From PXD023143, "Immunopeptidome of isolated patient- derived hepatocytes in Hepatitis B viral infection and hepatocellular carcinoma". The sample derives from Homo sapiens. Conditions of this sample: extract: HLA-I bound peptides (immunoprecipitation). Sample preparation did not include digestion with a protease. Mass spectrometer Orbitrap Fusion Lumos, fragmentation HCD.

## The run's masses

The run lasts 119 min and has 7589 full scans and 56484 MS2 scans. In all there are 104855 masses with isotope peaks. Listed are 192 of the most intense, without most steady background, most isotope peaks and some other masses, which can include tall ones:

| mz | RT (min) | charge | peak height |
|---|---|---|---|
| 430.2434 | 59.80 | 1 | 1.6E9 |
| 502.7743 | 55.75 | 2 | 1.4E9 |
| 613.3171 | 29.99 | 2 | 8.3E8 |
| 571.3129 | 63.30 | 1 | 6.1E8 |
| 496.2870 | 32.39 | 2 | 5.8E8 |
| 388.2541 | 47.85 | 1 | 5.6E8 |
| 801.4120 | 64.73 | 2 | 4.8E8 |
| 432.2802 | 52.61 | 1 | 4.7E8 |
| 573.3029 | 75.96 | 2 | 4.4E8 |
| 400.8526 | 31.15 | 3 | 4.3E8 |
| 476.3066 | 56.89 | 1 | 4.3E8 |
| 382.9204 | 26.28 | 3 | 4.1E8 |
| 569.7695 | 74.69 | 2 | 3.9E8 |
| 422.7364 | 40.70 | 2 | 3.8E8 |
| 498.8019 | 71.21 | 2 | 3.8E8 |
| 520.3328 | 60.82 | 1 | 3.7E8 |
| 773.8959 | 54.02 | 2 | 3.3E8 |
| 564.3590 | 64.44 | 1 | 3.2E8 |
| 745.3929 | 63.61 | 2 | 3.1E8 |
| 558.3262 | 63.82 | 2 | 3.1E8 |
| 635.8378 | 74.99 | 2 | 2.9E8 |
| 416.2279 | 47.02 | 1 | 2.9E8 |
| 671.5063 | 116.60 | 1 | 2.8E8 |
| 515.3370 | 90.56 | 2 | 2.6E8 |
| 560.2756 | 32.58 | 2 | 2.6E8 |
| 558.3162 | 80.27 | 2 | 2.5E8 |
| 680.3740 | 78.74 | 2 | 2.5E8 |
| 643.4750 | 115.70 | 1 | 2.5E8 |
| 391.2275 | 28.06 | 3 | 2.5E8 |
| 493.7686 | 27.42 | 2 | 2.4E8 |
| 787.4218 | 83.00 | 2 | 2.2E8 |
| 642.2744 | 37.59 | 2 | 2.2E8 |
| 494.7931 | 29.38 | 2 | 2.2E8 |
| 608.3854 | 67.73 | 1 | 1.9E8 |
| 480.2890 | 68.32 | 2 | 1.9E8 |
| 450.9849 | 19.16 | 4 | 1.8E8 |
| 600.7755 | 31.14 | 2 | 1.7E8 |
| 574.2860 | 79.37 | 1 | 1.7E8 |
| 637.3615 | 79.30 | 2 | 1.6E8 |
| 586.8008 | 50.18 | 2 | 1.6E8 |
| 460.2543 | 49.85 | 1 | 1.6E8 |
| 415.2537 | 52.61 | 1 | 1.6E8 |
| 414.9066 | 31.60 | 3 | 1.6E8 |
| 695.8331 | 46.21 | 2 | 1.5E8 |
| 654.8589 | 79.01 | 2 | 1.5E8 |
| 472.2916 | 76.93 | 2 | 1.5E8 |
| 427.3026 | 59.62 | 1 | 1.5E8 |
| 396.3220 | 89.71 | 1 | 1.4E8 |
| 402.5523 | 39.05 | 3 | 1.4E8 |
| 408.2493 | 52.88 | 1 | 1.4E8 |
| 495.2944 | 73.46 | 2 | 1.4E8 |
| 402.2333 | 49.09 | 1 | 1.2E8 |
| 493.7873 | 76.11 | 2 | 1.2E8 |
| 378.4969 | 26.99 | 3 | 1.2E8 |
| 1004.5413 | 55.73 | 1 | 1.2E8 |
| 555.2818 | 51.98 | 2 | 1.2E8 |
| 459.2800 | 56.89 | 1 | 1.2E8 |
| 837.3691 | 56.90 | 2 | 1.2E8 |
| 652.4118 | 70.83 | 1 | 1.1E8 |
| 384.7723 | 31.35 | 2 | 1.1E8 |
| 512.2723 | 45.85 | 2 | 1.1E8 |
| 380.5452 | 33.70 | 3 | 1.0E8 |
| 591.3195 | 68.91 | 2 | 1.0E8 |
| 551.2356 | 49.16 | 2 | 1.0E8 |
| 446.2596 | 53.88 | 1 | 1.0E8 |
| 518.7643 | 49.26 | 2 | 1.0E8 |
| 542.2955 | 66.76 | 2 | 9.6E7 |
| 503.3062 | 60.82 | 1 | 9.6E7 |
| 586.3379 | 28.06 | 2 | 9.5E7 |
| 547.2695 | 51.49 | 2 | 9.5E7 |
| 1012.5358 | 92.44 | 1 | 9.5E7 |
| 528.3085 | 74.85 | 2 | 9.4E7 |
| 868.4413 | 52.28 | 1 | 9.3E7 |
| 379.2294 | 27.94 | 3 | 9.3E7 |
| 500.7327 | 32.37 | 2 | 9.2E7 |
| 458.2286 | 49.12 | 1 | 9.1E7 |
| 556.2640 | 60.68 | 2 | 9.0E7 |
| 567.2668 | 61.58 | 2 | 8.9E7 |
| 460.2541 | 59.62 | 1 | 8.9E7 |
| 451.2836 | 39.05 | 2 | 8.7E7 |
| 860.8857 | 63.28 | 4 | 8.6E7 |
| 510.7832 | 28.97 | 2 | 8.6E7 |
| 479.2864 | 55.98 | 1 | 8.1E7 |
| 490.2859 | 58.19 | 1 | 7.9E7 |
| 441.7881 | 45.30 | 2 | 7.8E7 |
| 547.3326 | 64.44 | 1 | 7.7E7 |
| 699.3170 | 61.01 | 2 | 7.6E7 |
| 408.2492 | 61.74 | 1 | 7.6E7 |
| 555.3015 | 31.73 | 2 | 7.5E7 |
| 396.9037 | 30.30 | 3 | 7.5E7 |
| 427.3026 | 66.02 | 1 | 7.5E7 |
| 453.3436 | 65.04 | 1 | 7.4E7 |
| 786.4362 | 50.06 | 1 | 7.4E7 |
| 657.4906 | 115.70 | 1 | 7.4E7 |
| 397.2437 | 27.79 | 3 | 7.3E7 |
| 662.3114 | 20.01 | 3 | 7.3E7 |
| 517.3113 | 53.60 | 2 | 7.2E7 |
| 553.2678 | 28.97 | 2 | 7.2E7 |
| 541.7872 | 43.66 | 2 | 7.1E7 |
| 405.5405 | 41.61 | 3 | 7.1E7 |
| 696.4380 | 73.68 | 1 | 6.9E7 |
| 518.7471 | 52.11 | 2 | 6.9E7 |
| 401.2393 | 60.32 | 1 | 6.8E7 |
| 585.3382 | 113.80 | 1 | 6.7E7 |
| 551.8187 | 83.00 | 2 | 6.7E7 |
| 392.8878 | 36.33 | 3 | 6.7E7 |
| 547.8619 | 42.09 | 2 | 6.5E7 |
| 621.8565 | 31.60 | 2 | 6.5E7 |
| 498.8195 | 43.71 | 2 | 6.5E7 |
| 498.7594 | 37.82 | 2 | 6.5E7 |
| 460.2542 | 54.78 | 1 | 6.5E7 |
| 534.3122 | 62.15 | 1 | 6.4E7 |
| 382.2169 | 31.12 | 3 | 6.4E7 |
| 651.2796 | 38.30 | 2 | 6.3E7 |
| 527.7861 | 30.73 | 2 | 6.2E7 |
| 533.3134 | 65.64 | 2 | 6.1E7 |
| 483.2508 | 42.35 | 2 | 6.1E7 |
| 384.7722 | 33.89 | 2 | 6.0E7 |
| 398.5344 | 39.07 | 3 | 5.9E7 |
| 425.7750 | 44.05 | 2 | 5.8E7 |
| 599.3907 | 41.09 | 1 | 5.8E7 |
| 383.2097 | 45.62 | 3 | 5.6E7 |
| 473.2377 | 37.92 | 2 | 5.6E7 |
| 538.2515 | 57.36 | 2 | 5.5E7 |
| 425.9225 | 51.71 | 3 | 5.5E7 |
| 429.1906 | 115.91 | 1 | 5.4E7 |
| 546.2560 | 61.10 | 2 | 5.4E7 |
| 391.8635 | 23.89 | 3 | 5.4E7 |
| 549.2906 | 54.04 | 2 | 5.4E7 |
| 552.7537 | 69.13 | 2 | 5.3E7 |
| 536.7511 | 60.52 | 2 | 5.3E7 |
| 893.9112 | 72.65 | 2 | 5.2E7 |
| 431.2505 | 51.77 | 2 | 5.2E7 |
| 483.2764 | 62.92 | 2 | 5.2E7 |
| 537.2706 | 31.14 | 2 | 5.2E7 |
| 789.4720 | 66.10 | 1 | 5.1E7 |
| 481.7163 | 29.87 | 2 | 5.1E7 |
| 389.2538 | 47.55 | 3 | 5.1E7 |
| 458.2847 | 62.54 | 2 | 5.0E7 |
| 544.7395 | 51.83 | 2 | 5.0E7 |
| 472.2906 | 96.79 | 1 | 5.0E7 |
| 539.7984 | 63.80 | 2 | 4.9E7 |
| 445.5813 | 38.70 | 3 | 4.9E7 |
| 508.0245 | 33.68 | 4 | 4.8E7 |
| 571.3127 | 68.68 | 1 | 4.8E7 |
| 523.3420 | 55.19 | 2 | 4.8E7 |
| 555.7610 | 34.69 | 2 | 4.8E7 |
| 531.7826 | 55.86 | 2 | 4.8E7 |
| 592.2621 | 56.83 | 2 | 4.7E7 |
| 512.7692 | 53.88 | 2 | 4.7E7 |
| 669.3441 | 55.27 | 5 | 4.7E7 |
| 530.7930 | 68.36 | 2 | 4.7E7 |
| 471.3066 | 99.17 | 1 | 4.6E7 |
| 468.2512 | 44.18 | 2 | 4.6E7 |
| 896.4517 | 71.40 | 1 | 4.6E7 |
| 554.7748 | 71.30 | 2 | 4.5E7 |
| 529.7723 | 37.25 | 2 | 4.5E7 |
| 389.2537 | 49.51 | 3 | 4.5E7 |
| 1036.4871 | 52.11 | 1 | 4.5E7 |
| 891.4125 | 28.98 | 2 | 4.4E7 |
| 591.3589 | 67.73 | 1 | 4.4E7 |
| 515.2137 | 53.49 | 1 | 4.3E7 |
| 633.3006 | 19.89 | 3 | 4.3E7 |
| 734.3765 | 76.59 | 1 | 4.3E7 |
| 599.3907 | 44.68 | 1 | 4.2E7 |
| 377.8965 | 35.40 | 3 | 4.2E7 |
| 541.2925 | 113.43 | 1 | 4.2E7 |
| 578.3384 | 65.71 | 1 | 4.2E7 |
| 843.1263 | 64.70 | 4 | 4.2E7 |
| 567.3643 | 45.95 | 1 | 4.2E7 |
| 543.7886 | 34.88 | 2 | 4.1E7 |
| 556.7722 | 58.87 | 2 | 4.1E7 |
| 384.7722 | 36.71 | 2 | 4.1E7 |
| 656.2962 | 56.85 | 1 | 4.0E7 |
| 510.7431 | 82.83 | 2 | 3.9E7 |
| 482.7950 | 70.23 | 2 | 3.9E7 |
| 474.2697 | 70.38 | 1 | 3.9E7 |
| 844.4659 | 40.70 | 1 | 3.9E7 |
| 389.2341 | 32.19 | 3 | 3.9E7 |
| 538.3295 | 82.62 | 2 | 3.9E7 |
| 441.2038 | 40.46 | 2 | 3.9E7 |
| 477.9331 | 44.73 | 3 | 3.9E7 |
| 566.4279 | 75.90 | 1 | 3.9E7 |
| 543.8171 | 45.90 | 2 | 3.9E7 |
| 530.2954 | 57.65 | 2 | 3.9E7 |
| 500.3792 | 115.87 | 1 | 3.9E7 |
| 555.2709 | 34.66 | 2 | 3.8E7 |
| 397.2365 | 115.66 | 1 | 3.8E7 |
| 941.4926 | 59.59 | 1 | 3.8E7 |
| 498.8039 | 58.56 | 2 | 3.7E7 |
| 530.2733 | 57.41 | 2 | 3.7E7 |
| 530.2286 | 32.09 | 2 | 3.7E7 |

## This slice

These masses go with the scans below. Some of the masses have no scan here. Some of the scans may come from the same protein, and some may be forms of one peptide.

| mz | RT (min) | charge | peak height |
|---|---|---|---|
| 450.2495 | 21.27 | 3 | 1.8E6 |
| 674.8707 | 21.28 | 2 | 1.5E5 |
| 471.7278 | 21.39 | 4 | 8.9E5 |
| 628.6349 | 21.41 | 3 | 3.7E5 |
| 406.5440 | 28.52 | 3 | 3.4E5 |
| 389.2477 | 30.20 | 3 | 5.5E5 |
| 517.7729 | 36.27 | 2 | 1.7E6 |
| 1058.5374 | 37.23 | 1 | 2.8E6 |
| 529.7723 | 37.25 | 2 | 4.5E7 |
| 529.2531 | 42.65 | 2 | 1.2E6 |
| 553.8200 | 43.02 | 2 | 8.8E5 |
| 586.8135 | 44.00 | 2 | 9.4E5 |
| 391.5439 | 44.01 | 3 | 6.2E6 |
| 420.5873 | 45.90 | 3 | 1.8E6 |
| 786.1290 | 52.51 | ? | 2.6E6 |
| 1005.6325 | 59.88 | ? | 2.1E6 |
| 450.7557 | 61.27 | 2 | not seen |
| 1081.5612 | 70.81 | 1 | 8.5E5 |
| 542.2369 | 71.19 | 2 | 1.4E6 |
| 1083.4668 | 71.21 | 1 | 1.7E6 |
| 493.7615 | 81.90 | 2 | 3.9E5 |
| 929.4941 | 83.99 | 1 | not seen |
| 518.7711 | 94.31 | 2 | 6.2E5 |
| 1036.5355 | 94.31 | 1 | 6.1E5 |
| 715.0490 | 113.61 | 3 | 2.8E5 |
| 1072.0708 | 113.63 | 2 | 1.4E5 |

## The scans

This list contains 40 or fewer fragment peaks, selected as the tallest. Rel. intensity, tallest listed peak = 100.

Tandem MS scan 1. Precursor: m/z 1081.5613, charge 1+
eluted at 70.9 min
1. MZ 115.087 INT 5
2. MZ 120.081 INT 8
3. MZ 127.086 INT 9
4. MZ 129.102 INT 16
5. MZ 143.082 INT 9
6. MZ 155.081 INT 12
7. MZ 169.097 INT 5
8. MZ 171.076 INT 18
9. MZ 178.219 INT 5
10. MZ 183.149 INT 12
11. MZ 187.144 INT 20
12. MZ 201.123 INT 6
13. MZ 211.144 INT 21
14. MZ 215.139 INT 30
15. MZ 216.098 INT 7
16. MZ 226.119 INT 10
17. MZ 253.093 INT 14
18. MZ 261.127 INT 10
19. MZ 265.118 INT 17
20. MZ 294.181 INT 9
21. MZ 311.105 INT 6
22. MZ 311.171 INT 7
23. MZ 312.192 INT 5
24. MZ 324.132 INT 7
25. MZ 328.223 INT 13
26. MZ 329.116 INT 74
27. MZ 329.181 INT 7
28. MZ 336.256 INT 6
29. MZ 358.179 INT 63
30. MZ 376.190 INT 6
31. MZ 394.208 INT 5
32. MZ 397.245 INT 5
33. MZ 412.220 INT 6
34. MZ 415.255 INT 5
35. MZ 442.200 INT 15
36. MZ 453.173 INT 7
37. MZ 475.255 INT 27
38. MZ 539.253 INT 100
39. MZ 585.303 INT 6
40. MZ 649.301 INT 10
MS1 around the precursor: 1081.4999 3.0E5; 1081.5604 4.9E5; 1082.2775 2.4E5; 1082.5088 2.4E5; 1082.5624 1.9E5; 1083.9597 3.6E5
ID: TILSQPLM[Oxidation]Y
Chance of being right: 95%
Annotation:
mz,ion
183.149,internal-PL-CO
187.144,a2
201.123,internal-LS
211.144,internal-PL
215.139,b2
216.098,internal-SQ
226.119,internal-QP
261.127,internal-LM[Oxidation]
265.118,y2-CH4SO
311.105,y2-H2O
311.171,internal-LSQ-H2O
328.223,b3
329.116,y2
329.181,internal-LSQ
358.179,internal-PLM[Oxidation]
397.245,b4-H2O
415.255,b4
442.200,y3
475.255,y4-CH4SO
539.253,y4

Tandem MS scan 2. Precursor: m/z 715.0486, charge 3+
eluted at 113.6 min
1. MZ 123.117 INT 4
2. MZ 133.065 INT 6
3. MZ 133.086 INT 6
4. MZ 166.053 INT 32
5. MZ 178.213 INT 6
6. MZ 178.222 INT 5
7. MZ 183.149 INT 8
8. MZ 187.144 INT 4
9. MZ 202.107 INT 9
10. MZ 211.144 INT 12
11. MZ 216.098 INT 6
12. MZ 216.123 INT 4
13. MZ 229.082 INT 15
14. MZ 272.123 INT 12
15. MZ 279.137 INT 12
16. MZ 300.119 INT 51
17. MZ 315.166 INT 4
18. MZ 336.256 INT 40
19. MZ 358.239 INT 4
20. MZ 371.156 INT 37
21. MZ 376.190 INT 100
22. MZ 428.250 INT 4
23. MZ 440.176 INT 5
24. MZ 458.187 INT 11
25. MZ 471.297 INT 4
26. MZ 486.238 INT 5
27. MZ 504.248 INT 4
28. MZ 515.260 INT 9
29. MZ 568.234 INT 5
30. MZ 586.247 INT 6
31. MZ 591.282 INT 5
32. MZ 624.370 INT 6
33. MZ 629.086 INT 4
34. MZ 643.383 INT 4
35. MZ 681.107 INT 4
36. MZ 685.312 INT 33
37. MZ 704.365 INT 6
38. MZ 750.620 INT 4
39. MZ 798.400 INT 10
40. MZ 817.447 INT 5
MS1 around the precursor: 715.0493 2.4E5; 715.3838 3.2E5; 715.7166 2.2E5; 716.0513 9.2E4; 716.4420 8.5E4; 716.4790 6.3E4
ID: [Acetyl]-ADAASQVLLGSGLTILSQPLM[Oxidation]
Chance of being right: 99%
Annotation:
mz,ion
166.053,y1
183.149,internal-PL-CO
211.144,internal-PL
216.098,internal-SQ
229.082,b2
272.123,a3
279.137,y2
300.119,b3
315.166,internal-SQV
371.156,b4
376.190,y3
428.250,internal-SQVL
440.176,b5-H2O
458.187,b5
486.238,y4-H2O
504.248,y4
568.234,b6-H2O
586.247,b6
591.282,y5
685.312,b7
704.365,y6
798.400,b8
817.447,y7

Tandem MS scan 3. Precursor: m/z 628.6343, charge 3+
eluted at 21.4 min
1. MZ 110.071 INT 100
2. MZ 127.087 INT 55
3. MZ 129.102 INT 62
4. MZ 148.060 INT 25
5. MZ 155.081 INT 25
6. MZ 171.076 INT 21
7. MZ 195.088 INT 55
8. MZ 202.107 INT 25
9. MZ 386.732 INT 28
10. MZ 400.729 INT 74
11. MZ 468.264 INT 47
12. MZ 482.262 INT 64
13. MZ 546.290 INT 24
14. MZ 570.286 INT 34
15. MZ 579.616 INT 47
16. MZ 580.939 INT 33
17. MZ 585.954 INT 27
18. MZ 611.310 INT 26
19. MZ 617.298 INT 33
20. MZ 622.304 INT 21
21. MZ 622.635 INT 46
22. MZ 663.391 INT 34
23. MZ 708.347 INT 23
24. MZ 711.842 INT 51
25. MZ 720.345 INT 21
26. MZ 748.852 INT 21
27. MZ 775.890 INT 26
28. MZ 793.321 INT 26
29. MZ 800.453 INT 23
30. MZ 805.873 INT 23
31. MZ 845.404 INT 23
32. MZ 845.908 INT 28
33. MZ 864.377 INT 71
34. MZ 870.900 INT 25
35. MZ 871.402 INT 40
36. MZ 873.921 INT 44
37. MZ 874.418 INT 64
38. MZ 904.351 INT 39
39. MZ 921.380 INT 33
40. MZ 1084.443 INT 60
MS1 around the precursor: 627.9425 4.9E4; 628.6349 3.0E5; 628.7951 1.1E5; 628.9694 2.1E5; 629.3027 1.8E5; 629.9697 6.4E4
ID: HGKVLQHYQESDKGEE
Chance of being right: 99%
Annotation:
mz,ion
110.071,imm H
148.060,y1
195.088,b2
400.729,b7++
482.262,b8++
546.290,b9++
622.635,p-H2O+++
663.391,b6
711.842,b12++
775.890,b13++
793.321,y7
800.453,b7
845.404,y14++
845.908,y14++ M+1
873.921,y15++
874.418,y15++ M+1
904.351,y8-NH3
921.380,y8
1084.443,y9

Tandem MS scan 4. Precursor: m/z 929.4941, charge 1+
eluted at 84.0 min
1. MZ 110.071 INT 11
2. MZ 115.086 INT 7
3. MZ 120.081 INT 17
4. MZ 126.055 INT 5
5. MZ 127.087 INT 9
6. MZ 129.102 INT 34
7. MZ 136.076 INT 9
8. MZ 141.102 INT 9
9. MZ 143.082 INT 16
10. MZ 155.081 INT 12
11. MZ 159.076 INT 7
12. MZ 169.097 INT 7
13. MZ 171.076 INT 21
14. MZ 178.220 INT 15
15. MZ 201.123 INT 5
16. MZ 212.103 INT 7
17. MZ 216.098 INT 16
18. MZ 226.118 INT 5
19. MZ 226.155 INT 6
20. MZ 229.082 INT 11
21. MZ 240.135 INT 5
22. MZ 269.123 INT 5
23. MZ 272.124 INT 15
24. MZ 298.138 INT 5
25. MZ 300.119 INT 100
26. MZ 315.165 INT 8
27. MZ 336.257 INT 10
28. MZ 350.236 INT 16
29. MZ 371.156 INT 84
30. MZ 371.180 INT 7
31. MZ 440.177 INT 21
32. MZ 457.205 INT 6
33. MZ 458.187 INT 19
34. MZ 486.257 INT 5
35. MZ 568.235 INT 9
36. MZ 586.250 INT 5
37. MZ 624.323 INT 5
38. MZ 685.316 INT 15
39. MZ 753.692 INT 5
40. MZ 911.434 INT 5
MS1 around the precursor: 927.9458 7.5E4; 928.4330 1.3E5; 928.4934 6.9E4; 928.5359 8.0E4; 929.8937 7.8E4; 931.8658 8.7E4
Relative to scan 2, this peptide measures about 1213.64 Da lighter. The peaks in common include scan 2's b2, b3, b4, b5, b6 and b7.
ID: [Acetyl]-ADAASQVLL
Chance of being right: 99%
Annotation:
mz,ion
115.086,internal-AA-CO
143.082,internal-AA
159.076,internal-AS
216.098,internal-SQ
229.082,b2
272.124,a3
300.119,b3
315.165,internal-SQV
371.156,b4
440.177,b5-H2O
458.187,b5
568.235,b6-H2O
586.250,b6
685.316,b7

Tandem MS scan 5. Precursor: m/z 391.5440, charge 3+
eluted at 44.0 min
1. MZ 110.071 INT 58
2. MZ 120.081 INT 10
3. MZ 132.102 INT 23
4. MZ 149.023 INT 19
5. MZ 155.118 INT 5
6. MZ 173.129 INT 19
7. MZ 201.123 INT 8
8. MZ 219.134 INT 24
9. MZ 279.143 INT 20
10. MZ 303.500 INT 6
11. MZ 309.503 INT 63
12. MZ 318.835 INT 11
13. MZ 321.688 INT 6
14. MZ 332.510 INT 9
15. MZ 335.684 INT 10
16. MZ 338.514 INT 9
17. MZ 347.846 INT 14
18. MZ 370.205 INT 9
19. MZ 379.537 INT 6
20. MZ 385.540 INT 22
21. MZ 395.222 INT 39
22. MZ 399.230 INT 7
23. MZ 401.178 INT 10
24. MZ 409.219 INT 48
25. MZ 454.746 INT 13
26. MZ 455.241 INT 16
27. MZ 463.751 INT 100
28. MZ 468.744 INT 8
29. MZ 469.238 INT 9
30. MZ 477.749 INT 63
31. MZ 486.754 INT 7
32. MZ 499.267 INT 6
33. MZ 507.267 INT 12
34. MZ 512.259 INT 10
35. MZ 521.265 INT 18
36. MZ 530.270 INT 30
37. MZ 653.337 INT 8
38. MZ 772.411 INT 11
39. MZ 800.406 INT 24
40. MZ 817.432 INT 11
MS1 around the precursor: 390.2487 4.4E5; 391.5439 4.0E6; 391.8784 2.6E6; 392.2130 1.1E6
ID: ERDRLFHSL
Chance of being right: 99%
Annotation:
mz,ion
110.071,imm H
120.081,imm F
132.102,y1
201.123,y2-H2O
219.134,y2
279.143,b4++
335.684,b5++
385.540,p-H2O+++
401.178,b3
409.219,b6++
468.744,b7-H2O++
469.238,b7-NH3++
477.749,b7++
512.259,b8-H2O++
521.265,b8++
653.337,b5-NH3
800.406,b6-NH3
817.432,b6

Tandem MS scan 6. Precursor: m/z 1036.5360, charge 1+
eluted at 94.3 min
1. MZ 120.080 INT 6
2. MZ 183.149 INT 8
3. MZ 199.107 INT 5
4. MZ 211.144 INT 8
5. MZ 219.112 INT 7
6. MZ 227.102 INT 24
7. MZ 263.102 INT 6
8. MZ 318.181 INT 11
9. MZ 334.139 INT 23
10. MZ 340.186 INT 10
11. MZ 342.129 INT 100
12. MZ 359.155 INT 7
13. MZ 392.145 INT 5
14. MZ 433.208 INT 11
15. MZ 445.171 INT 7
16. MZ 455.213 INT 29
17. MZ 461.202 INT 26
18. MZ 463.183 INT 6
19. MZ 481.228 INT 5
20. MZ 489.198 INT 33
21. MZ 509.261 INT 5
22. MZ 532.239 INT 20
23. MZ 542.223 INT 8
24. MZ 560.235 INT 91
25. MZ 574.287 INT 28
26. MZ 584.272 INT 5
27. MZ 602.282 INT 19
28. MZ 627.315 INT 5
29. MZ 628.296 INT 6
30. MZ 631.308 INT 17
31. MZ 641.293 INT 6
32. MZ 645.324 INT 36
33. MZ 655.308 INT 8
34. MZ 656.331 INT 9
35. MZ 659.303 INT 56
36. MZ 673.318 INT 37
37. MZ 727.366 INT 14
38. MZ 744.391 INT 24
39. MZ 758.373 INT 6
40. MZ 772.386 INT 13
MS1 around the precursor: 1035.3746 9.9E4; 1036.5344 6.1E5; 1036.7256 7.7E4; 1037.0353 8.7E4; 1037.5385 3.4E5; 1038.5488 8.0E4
ID: LPEDFAVVF
Chance of being right: 99%
Annotation:
mz,ion
120.080,imm F
183.149,a2
211.144,b2
340.186,b3
455.213,b4
574.287,a5
584.272,b5-H2O
602.282,b5
645.324,a6
655.308,b6-H2O
673.318,b6
744.391,a7
772.386,b7

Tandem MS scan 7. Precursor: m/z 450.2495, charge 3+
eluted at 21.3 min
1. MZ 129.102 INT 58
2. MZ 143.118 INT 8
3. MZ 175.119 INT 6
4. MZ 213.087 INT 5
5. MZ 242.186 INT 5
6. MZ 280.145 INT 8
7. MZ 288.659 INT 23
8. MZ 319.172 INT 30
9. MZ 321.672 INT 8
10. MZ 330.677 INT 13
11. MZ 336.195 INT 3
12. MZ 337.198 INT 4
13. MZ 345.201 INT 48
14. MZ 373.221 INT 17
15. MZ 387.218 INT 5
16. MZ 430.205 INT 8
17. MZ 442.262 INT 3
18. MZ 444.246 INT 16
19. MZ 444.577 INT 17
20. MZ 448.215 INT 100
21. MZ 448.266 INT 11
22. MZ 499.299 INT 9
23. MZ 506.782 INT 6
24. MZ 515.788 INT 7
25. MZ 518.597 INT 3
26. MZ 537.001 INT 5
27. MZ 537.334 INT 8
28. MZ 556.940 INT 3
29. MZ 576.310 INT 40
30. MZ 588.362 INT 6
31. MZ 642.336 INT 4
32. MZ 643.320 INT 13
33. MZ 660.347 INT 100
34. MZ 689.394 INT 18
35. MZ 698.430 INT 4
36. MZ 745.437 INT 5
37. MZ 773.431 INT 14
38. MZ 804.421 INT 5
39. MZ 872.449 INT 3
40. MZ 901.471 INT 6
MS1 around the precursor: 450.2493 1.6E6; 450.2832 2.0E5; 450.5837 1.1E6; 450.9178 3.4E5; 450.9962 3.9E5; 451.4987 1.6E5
ID: RYKPDLKEGSR
Chance of being right: 99%
Annotation:
mz,ion
175.119,y1
213.087,internal-PD
242.186,internal-LK
280.145,y5-NH3++
288.659,y5++
319.172,y3
321.672,b5-H2O++
330.677,b5++
336.195,y6-H2O++
345.201,y6++
387.218,b6++
430.205,y4-H2O
442.262,b7-H2O++
444.246,p-H2O+++
444.577,p-NH3+++
448.215,y4
448.266,b3
506.782,b8-H2O++
515.788,b8++
576.310,y5
642.336,b5-H2O
643.320,b5-NH3
660.347,b5
689.394,y6
745.437,a6
773.431,b6
804.421,y7
901.471,y8

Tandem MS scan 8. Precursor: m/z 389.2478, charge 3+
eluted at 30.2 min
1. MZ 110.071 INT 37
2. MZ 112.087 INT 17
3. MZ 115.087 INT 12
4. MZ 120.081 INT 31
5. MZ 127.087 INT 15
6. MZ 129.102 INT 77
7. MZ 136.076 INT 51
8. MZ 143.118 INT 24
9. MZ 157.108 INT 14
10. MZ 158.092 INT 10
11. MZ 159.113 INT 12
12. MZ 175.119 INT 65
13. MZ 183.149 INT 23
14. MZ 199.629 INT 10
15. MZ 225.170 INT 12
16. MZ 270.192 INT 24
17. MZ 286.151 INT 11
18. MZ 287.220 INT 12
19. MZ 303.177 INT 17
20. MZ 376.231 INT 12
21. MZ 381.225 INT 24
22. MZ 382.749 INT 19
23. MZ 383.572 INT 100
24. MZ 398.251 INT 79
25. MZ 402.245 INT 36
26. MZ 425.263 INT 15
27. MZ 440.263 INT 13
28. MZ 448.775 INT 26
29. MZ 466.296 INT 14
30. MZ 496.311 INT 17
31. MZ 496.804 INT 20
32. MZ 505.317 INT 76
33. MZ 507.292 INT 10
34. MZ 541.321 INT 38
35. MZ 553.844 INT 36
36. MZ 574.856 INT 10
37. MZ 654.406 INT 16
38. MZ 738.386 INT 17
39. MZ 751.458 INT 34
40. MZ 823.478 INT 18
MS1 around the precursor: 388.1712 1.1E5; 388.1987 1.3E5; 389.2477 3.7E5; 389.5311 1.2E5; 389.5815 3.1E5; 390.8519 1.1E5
ID: RIQPLRVQR
Chance of being right: 99%
Annotation:
mz,ion
112.087,imm R-NH3
127.087,b2-NH3++
157.108,y1-H2O
158.092,y1-NH3
175.119,y1
199.629,b3++
270.192,b2
286.151,y2-NH3
303.177,y2
376.231,y6-NH3++
381.225,b3-NH3
382.749,b6++
383.572,p-NH3+++
398.251,b3
402.245,y3
440.263,y7-NH3++
448.775,y7++
496.311,b8++
496.804,y8-NH3++
505.317,y8++
541.321,y4-NH3
654.406,y5-NH3
751.458,y6-NH3

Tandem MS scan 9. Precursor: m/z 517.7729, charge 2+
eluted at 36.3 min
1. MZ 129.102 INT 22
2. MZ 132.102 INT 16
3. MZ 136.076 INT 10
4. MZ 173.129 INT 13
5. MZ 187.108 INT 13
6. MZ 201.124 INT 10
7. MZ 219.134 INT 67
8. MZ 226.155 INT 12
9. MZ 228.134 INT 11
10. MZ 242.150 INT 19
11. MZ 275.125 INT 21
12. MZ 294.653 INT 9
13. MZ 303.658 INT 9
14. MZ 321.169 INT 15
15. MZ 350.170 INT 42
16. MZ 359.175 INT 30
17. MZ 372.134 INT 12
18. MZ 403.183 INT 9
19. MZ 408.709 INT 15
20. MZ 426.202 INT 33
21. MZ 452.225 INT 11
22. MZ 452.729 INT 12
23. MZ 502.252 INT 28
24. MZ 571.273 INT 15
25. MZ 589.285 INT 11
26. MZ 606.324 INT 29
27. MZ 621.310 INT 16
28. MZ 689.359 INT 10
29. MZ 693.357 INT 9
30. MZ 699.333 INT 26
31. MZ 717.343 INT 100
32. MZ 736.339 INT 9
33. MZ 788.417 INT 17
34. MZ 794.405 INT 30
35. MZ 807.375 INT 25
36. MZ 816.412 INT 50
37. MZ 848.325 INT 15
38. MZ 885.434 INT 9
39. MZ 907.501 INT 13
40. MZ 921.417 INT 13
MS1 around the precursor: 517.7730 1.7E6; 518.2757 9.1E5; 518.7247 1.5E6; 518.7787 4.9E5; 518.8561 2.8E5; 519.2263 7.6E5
ID: HHGAVSQVSL
Chance of being right: 95%
Annotation:
mz,ion
132.102,y1
187.108,internal-VS
201.124,y2-H2O
219.134,y2
228.134,internal-QV
275.125,b2
350.170,b7-H2O++
359.175,b7++
403.183,b4
408.709,b8++
452.225,b9++
452.729,b9++ M+1
502.252,b5
571.273,b6-H2O
589.285,b6
699.333,b7-H2O
717.343,b7
788.417,a8
816.412,b8
885.434,b9-H2O

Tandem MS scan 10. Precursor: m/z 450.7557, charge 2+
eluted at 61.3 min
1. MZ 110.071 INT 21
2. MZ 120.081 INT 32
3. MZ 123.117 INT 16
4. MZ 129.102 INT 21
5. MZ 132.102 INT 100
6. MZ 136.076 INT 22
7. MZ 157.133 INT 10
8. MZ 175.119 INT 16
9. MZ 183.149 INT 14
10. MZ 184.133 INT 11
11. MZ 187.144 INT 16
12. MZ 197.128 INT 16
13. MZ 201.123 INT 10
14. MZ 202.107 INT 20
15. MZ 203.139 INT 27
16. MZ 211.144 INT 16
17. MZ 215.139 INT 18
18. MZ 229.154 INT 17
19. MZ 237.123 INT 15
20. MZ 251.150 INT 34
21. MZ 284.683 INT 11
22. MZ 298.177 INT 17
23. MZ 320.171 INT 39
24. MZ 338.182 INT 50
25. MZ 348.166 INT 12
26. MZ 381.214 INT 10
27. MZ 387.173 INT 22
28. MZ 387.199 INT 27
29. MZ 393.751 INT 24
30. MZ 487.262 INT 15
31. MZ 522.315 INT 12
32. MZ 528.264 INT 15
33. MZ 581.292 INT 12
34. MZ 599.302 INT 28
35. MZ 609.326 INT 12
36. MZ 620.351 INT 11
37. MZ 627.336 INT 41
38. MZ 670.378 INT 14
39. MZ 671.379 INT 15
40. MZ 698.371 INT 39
ID: LPSTEAVAL
Chance of being right: 99%
Annotation:
mz,ion
132.102,y1
183.149,a2
203.139,y2
211.144,b2
298.177,b3
381.214,b4-H2O
528.264,b5
581.292,b6-H2O
599.302,b6
670.378,a7
698.371,b7

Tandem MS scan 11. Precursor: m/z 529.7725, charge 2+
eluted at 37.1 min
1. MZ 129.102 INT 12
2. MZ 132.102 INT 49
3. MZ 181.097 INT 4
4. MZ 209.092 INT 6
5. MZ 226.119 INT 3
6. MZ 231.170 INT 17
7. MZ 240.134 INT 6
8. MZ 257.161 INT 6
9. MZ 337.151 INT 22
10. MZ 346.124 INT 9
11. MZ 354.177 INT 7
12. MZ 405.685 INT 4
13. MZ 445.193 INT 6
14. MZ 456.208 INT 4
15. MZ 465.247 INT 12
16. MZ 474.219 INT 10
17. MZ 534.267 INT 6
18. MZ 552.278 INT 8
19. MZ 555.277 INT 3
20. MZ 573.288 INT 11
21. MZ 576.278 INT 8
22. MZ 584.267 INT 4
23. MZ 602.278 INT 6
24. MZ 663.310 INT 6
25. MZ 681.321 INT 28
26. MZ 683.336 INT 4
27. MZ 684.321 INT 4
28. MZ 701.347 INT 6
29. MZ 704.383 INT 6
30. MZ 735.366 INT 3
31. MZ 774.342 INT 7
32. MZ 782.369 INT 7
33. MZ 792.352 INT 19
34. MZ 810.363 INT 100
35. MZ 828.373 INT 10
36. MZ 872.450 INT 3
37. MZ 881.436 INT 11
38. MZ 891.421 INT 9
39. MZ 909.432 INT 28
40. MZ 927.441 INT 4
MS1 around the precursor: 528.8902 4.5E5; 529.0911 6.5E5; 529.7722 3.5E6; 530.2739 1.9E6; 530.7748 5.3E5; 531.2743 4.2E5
ID: EPQKSEEVL
Chance of being right: 99%
Annotation:
mz,ion
132.102,y1
209.092,b2-H2O
226.119,internal-PQ
231.170,y2
257.161,internal-QK
337.151,b3-H2O
346.124,internal-SEE
405.685,b7-H2O++
445.193,internal-SEEV
465.247,y8++
474.219,internal-KSEE
552.278,b5-H2O
681.321,b6-H2O
704.383,y6
810.363,b7-H2O
828.373,b7
909.432,b8-H2O
927.441,b8

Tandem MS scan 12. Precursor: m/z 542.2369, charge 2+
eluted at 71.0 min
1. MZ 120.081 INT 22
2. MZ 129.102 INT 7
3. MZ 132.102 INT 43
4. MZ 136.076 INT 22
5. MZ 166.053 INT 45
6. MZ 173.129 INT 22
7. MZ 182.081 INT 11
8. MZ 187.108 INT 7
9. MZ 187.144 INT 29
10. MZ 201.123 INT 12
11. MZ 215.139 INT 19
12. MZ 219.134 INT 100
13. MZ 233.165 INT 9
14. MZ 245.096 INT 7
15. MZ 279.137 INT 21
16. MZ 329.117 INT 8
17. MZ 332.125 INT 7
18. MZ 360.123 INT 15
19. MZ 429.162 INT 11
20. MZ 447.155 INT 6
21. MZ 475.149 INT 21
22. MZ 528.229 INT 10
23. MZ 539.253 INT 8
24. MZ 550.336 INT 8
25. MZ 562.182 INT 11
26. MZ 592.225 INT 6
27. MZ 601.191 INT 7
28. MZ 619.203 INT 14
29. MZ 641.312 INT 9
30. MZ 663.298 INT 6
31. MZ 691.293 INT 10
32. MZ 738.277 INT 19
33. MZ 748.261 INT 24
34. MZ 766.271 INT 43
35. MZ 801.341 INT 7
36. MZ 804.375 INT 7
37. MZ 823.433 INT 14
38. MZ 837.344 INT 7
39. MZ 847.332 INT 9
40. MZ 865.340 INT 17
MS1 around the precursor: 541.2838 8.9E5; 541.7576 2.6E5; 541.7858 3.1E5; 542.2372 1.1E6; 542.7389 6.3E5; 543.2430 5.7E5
ID: SPM[Oxidation]DDGFVSL
Chance of being right: 99%
Annotation:
mz,ion
120.081,imm F
132.102,y1
187.108,internal-VS
201.123,y2-H2O
219.134,y2
245.096,internal-PM[Oxidation]
332.125,b3
360.123,internal-PM[Oxidation]D
447.155,b4
475.149,internal-PM[Oxidation]DD
562.182,b5
601.191,b6-H2O
619.203,b6
738.277,a7
748.261,b7-H2O
766.271,b7
801.341,b8-CH4SO
837.344,a8
847.332,b8-H2O
865.340,b8

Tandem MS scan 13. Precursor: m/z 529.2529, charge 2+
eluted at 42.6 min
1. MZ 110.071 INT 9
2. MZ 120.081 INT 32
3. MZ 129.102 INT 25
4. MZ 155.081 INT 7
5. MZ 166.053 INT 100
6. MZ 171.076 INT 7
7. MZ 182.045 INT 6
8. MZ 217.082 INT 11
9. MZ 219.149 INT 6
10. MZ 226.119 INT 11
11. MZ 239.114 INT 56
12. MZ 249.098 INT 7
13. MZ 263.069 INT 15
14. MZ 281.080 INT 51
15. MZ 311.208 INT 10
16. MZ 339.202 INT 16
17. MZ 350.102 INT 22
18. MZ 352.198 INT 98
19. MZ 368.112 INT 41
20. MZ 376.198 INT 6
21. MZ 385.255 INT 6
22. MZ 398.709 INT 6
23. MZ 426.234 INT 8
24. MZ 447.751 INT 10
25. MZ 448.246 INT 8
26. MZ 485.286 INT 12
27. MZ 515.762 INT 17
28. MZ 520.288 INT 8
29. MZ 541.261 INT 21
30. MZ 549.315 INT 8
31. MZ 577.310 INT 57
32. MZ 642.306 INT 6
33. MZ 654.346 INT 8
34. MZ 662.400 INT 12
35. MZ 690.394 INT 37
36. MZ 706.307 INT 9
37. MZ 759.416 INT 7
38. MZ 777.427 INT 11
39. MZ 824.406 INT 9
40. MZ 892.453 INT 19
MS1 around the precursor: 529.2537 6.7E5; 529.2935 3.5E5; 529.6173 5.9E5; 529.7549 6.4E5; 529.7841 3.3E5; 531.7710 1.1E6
ID: THLPGAISDM[Oxidation]
Chance of being right: 99%
Annotation:
mz,ion
110.071,imm H
155.081,internal-PG
166.053,y1
217.082,y2-CH4SO
226.119,internal-PGA
239.114,b2
263.069,y2-H2O
281.080,y2
339.202,internal-LPGA
350.102,y3-H2O
352.198,b3
368.112,y3
426.234,internal-PGAIS
541.261,internal-PGAISD
549.315,a6
577.310,b6
642.306,y7-CH4SO
662.400,a7
690.394,b7
706.307,y7
759.416,b8-H2O
777.427,b8
892.453,b9

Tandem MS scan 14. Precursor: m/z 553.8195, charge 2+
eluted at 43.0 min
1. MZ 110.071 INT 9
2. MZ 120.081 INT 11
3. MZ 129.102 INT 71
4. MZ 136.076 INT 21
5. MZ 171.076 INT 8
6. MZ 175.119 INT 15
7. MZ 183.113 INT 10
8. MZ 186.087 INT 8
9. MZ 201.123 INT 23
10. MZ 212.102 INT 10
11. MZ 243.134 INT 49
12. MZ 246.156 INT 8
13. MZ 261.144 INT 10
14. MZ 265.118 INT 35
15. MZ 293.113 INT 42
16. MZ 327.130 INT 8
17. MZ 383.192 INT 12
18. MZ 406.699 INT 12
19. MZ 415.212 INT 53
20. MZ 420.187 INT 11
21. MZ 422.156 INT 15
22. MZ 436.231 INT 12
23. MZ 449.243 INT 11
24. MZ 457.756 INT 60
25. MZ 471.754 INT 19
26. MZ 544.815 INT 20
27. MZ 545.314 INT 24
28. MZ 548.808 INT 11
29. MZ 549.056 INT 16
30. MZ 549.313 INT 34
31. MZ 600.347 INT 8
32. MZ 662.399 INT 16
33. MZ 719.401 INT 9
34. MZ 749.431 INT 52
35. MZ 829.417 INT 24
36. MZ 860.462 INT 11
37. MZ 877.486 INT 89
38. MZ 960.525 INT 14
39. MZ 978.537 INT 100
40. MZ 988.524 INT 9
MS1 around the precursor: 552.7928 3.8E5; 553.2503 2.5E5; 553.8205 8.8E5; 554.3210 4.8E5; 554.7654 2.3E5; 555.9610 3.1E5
ID: KTQSILFNR
Chance of being right: 99%
Annotation:
mz,ion
120.081,imm F
175.119,y1
183.113,internal-SI-H2O
201.123,internal-SI
436.231,y3
457.756,b8-H2O++
544.815,p-H2O++
545.314,p-H2O++ M+1
549.313,y4
662.399,y5
749.431,y6
860.462,y7-NH3
877.486,y7
960.525,y8-H2O
978.537,y8

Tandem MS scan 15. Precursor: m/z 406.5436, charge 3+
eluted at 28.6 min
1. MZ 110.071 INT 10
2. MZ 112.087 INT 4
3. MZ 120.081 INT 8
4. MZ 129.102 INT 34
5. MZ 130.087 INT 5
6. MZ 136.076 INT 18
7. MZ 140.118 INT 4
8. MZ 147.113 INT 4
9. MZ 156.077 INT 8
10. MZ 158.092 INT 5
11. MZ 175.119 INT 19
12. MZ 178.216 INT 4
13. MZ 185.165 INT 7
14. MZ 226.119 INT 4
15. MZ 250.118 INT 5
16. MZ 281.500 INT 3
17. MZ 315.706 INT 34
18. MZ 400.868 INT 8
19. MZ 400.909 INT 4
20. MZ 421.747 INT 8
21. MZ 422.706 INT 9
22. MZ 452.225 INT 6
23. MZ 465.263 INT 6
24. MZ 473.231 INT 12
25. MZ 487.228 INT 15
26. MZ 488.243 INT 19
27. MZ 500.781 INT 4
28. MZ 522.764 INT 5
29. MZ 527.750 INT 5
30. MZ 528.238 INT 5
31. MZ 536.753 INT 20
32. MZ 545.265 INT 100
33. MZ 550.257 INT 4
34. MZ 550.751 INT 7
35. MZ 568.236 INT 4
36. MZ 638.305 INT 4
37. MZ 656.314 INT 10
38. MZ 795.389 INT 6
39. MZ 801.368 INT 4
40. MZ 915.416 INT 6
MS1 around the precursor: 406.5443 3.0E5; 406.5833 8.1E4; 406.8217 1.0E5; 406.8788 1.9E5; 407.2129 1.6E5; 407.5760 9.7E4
ID: KNYRGFYNR
Chance of being right: 98%
Annotation:
mz,ion
112.087,imm R-NH3
120.081,imm F
136.076,imm Y
158.092,y1-NH3
175.119,y1
226.119,b2-NH3
400.868,p-NH3+++
452.225,y3
488.243,y7++
536.753,y8-NH3++
545.265,y8++
656.314,y5
795.389,y6-NH3

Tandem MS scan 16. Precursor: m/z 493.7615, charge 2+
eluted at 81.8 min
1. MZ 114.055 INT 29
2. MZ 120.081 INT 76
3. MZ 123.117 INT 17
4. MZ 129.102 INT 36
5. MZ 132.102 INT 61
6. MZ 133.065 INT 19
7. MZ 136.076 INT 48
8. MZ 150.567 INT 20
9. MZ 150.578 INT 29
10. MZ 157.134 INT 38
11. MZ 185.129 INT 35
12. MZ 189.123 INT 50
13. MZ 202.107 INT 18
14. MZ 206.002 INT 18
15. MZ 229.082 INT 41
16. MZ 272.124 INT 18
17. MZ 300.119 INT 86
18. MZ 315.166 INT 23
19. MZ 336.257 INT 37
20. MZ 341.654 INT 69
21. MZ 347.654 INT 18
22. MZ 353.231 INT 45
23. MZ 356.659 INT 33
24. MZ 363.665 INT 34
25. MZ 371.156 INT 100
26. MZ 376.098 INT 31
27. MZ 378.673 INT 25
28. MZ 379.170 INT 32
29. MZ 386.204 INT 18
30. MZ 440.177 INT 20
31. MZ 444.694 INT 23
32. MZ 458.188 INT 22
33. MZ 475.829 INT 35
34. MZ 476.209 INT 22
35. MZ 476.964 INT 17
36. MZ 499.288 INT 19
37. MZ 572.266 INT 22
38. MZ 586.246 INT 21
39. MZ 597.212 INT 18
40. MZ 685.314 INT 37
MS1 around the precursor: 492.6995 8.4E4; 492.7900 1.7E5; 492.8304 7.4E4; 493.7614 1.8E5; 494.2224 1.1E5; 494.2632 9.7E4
Compared with scan 4, this peptide measures about 57.02 Da heavier. The peaks in common include scan 4's b2, b3, b4, b5, b6 and b7.
ID: [Acetyl]-ADAASQVLLG
Chance of being right: 99%
Annotation:
mz,ion
114.055,b1
189.123,y2
229.082,b2
272.124,a3
300.119,b3
315.166,internal-SQV
371.156,b4
386.204,internal-ASQV
440.177,b5-H2O
458.188,b5
586.246,b6
685.314,b7

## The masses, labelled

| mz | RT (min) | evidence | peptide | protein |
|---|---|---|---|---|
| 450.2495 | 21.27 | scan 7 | RYKPDLKEGSR | SON |
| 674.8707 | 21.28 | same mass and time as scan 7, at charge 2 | RYKPDLKEGSR | SON |
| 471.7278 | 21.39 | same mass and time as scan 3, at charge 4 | HGKVLQHYQESDKGEE | MTCH2 |
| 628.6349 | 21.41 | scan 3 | HGKVLQHYQESDKGEE | MTCH2 |
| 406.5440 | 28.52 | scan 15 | KNYRGFYNR | PTPRF |
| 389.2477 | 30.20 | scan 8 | RIQPLRVQR | PTPRF |
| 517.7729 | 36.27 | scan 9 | HHGAVSQVSL | LRRC41 |
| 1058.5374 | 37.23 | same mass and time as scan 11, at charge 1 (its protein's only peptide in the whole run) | EPQKSEEVL | GLYATL1 (rests on one peptide) |
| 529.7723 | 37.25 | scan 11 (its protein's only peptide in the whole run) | EPQKSEEVL | GLYATL1 (rests on one peptide) |
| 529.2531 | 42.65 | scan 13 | THLPGAISDM[Oxidation] | BDH1 |
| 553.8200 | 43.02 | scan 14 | KTQSILFNR | DNAJC13 |
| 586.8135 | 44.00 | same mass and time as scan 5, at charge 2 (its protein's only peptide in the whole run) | ERDRLFHSL | HOOK3 (rests on one peptide) |
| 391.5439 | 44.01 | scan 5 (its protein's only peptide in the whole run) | ERDRLFHSL | HOOK3 (rests on one peptide) |
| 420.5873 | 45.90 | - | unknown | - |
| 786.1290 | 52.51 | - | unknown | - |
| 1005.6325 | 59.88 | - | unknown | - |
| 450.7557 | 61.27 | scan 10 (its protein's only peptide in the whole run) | LPSTEAVAL | TTLL12 (rests on one peptide) |
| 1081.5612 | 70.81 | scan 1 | TILSQPLM[Oxidation]Y | MTCH2 |
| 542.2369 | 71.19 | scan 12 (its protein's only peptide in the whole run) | SPM[Oxidation]DDGFVSL | FNTA (rests on one peptide) |
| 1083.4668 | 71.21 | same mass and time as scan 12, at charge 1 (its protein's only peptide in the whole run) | SPM[Oxidation]DDGFVSL | FNTA (rests on one peptide) |
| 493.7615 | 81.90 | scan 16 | [Acetyl]-ADAASQVLLG | MTCH2 |
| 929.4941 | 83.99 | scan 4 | [Acetyl]-ADAASQVLL | MTCH2 |
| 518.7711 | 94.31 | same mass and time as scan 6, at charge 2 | LPEDFAVVF | DNAJC13 |
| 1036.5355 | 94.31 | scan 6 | LPEDFAVVF | DNAJC13 |
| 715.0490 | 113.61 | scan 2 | [Acetyl]-ADAASQVLLGSGLTILSQPLM[Oxidation] | MTCH2 |
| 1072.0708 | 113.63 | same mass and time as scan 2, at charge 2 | [Acetyl]-ADAASQVLLGSGLTILSQPLM[Oxidation] | MTCH2 |

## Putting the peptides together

- Scans 1, 2, 3, 4 and 16: 5 peptides of Mitochondrial carrier homolog 2 (MTCH2, Q9Y6C9). These scans cover residues 2-23 and 88-103 of its 303 residues.
- Scans 6 and 14: 2 peptides of DnaJ homolog subfamily C member 13 (DNAJC13, O75165). These scans cover residues 1374-1382 and 1963-1971 of its 2243 residues.
- Scans 8 and 15: 2 peptides of Receptor-type tyrosine-protein phosphatase F (PTPRF, P10586). These scans cover residues 92-100 and 1204-1212 of its 1907 residues.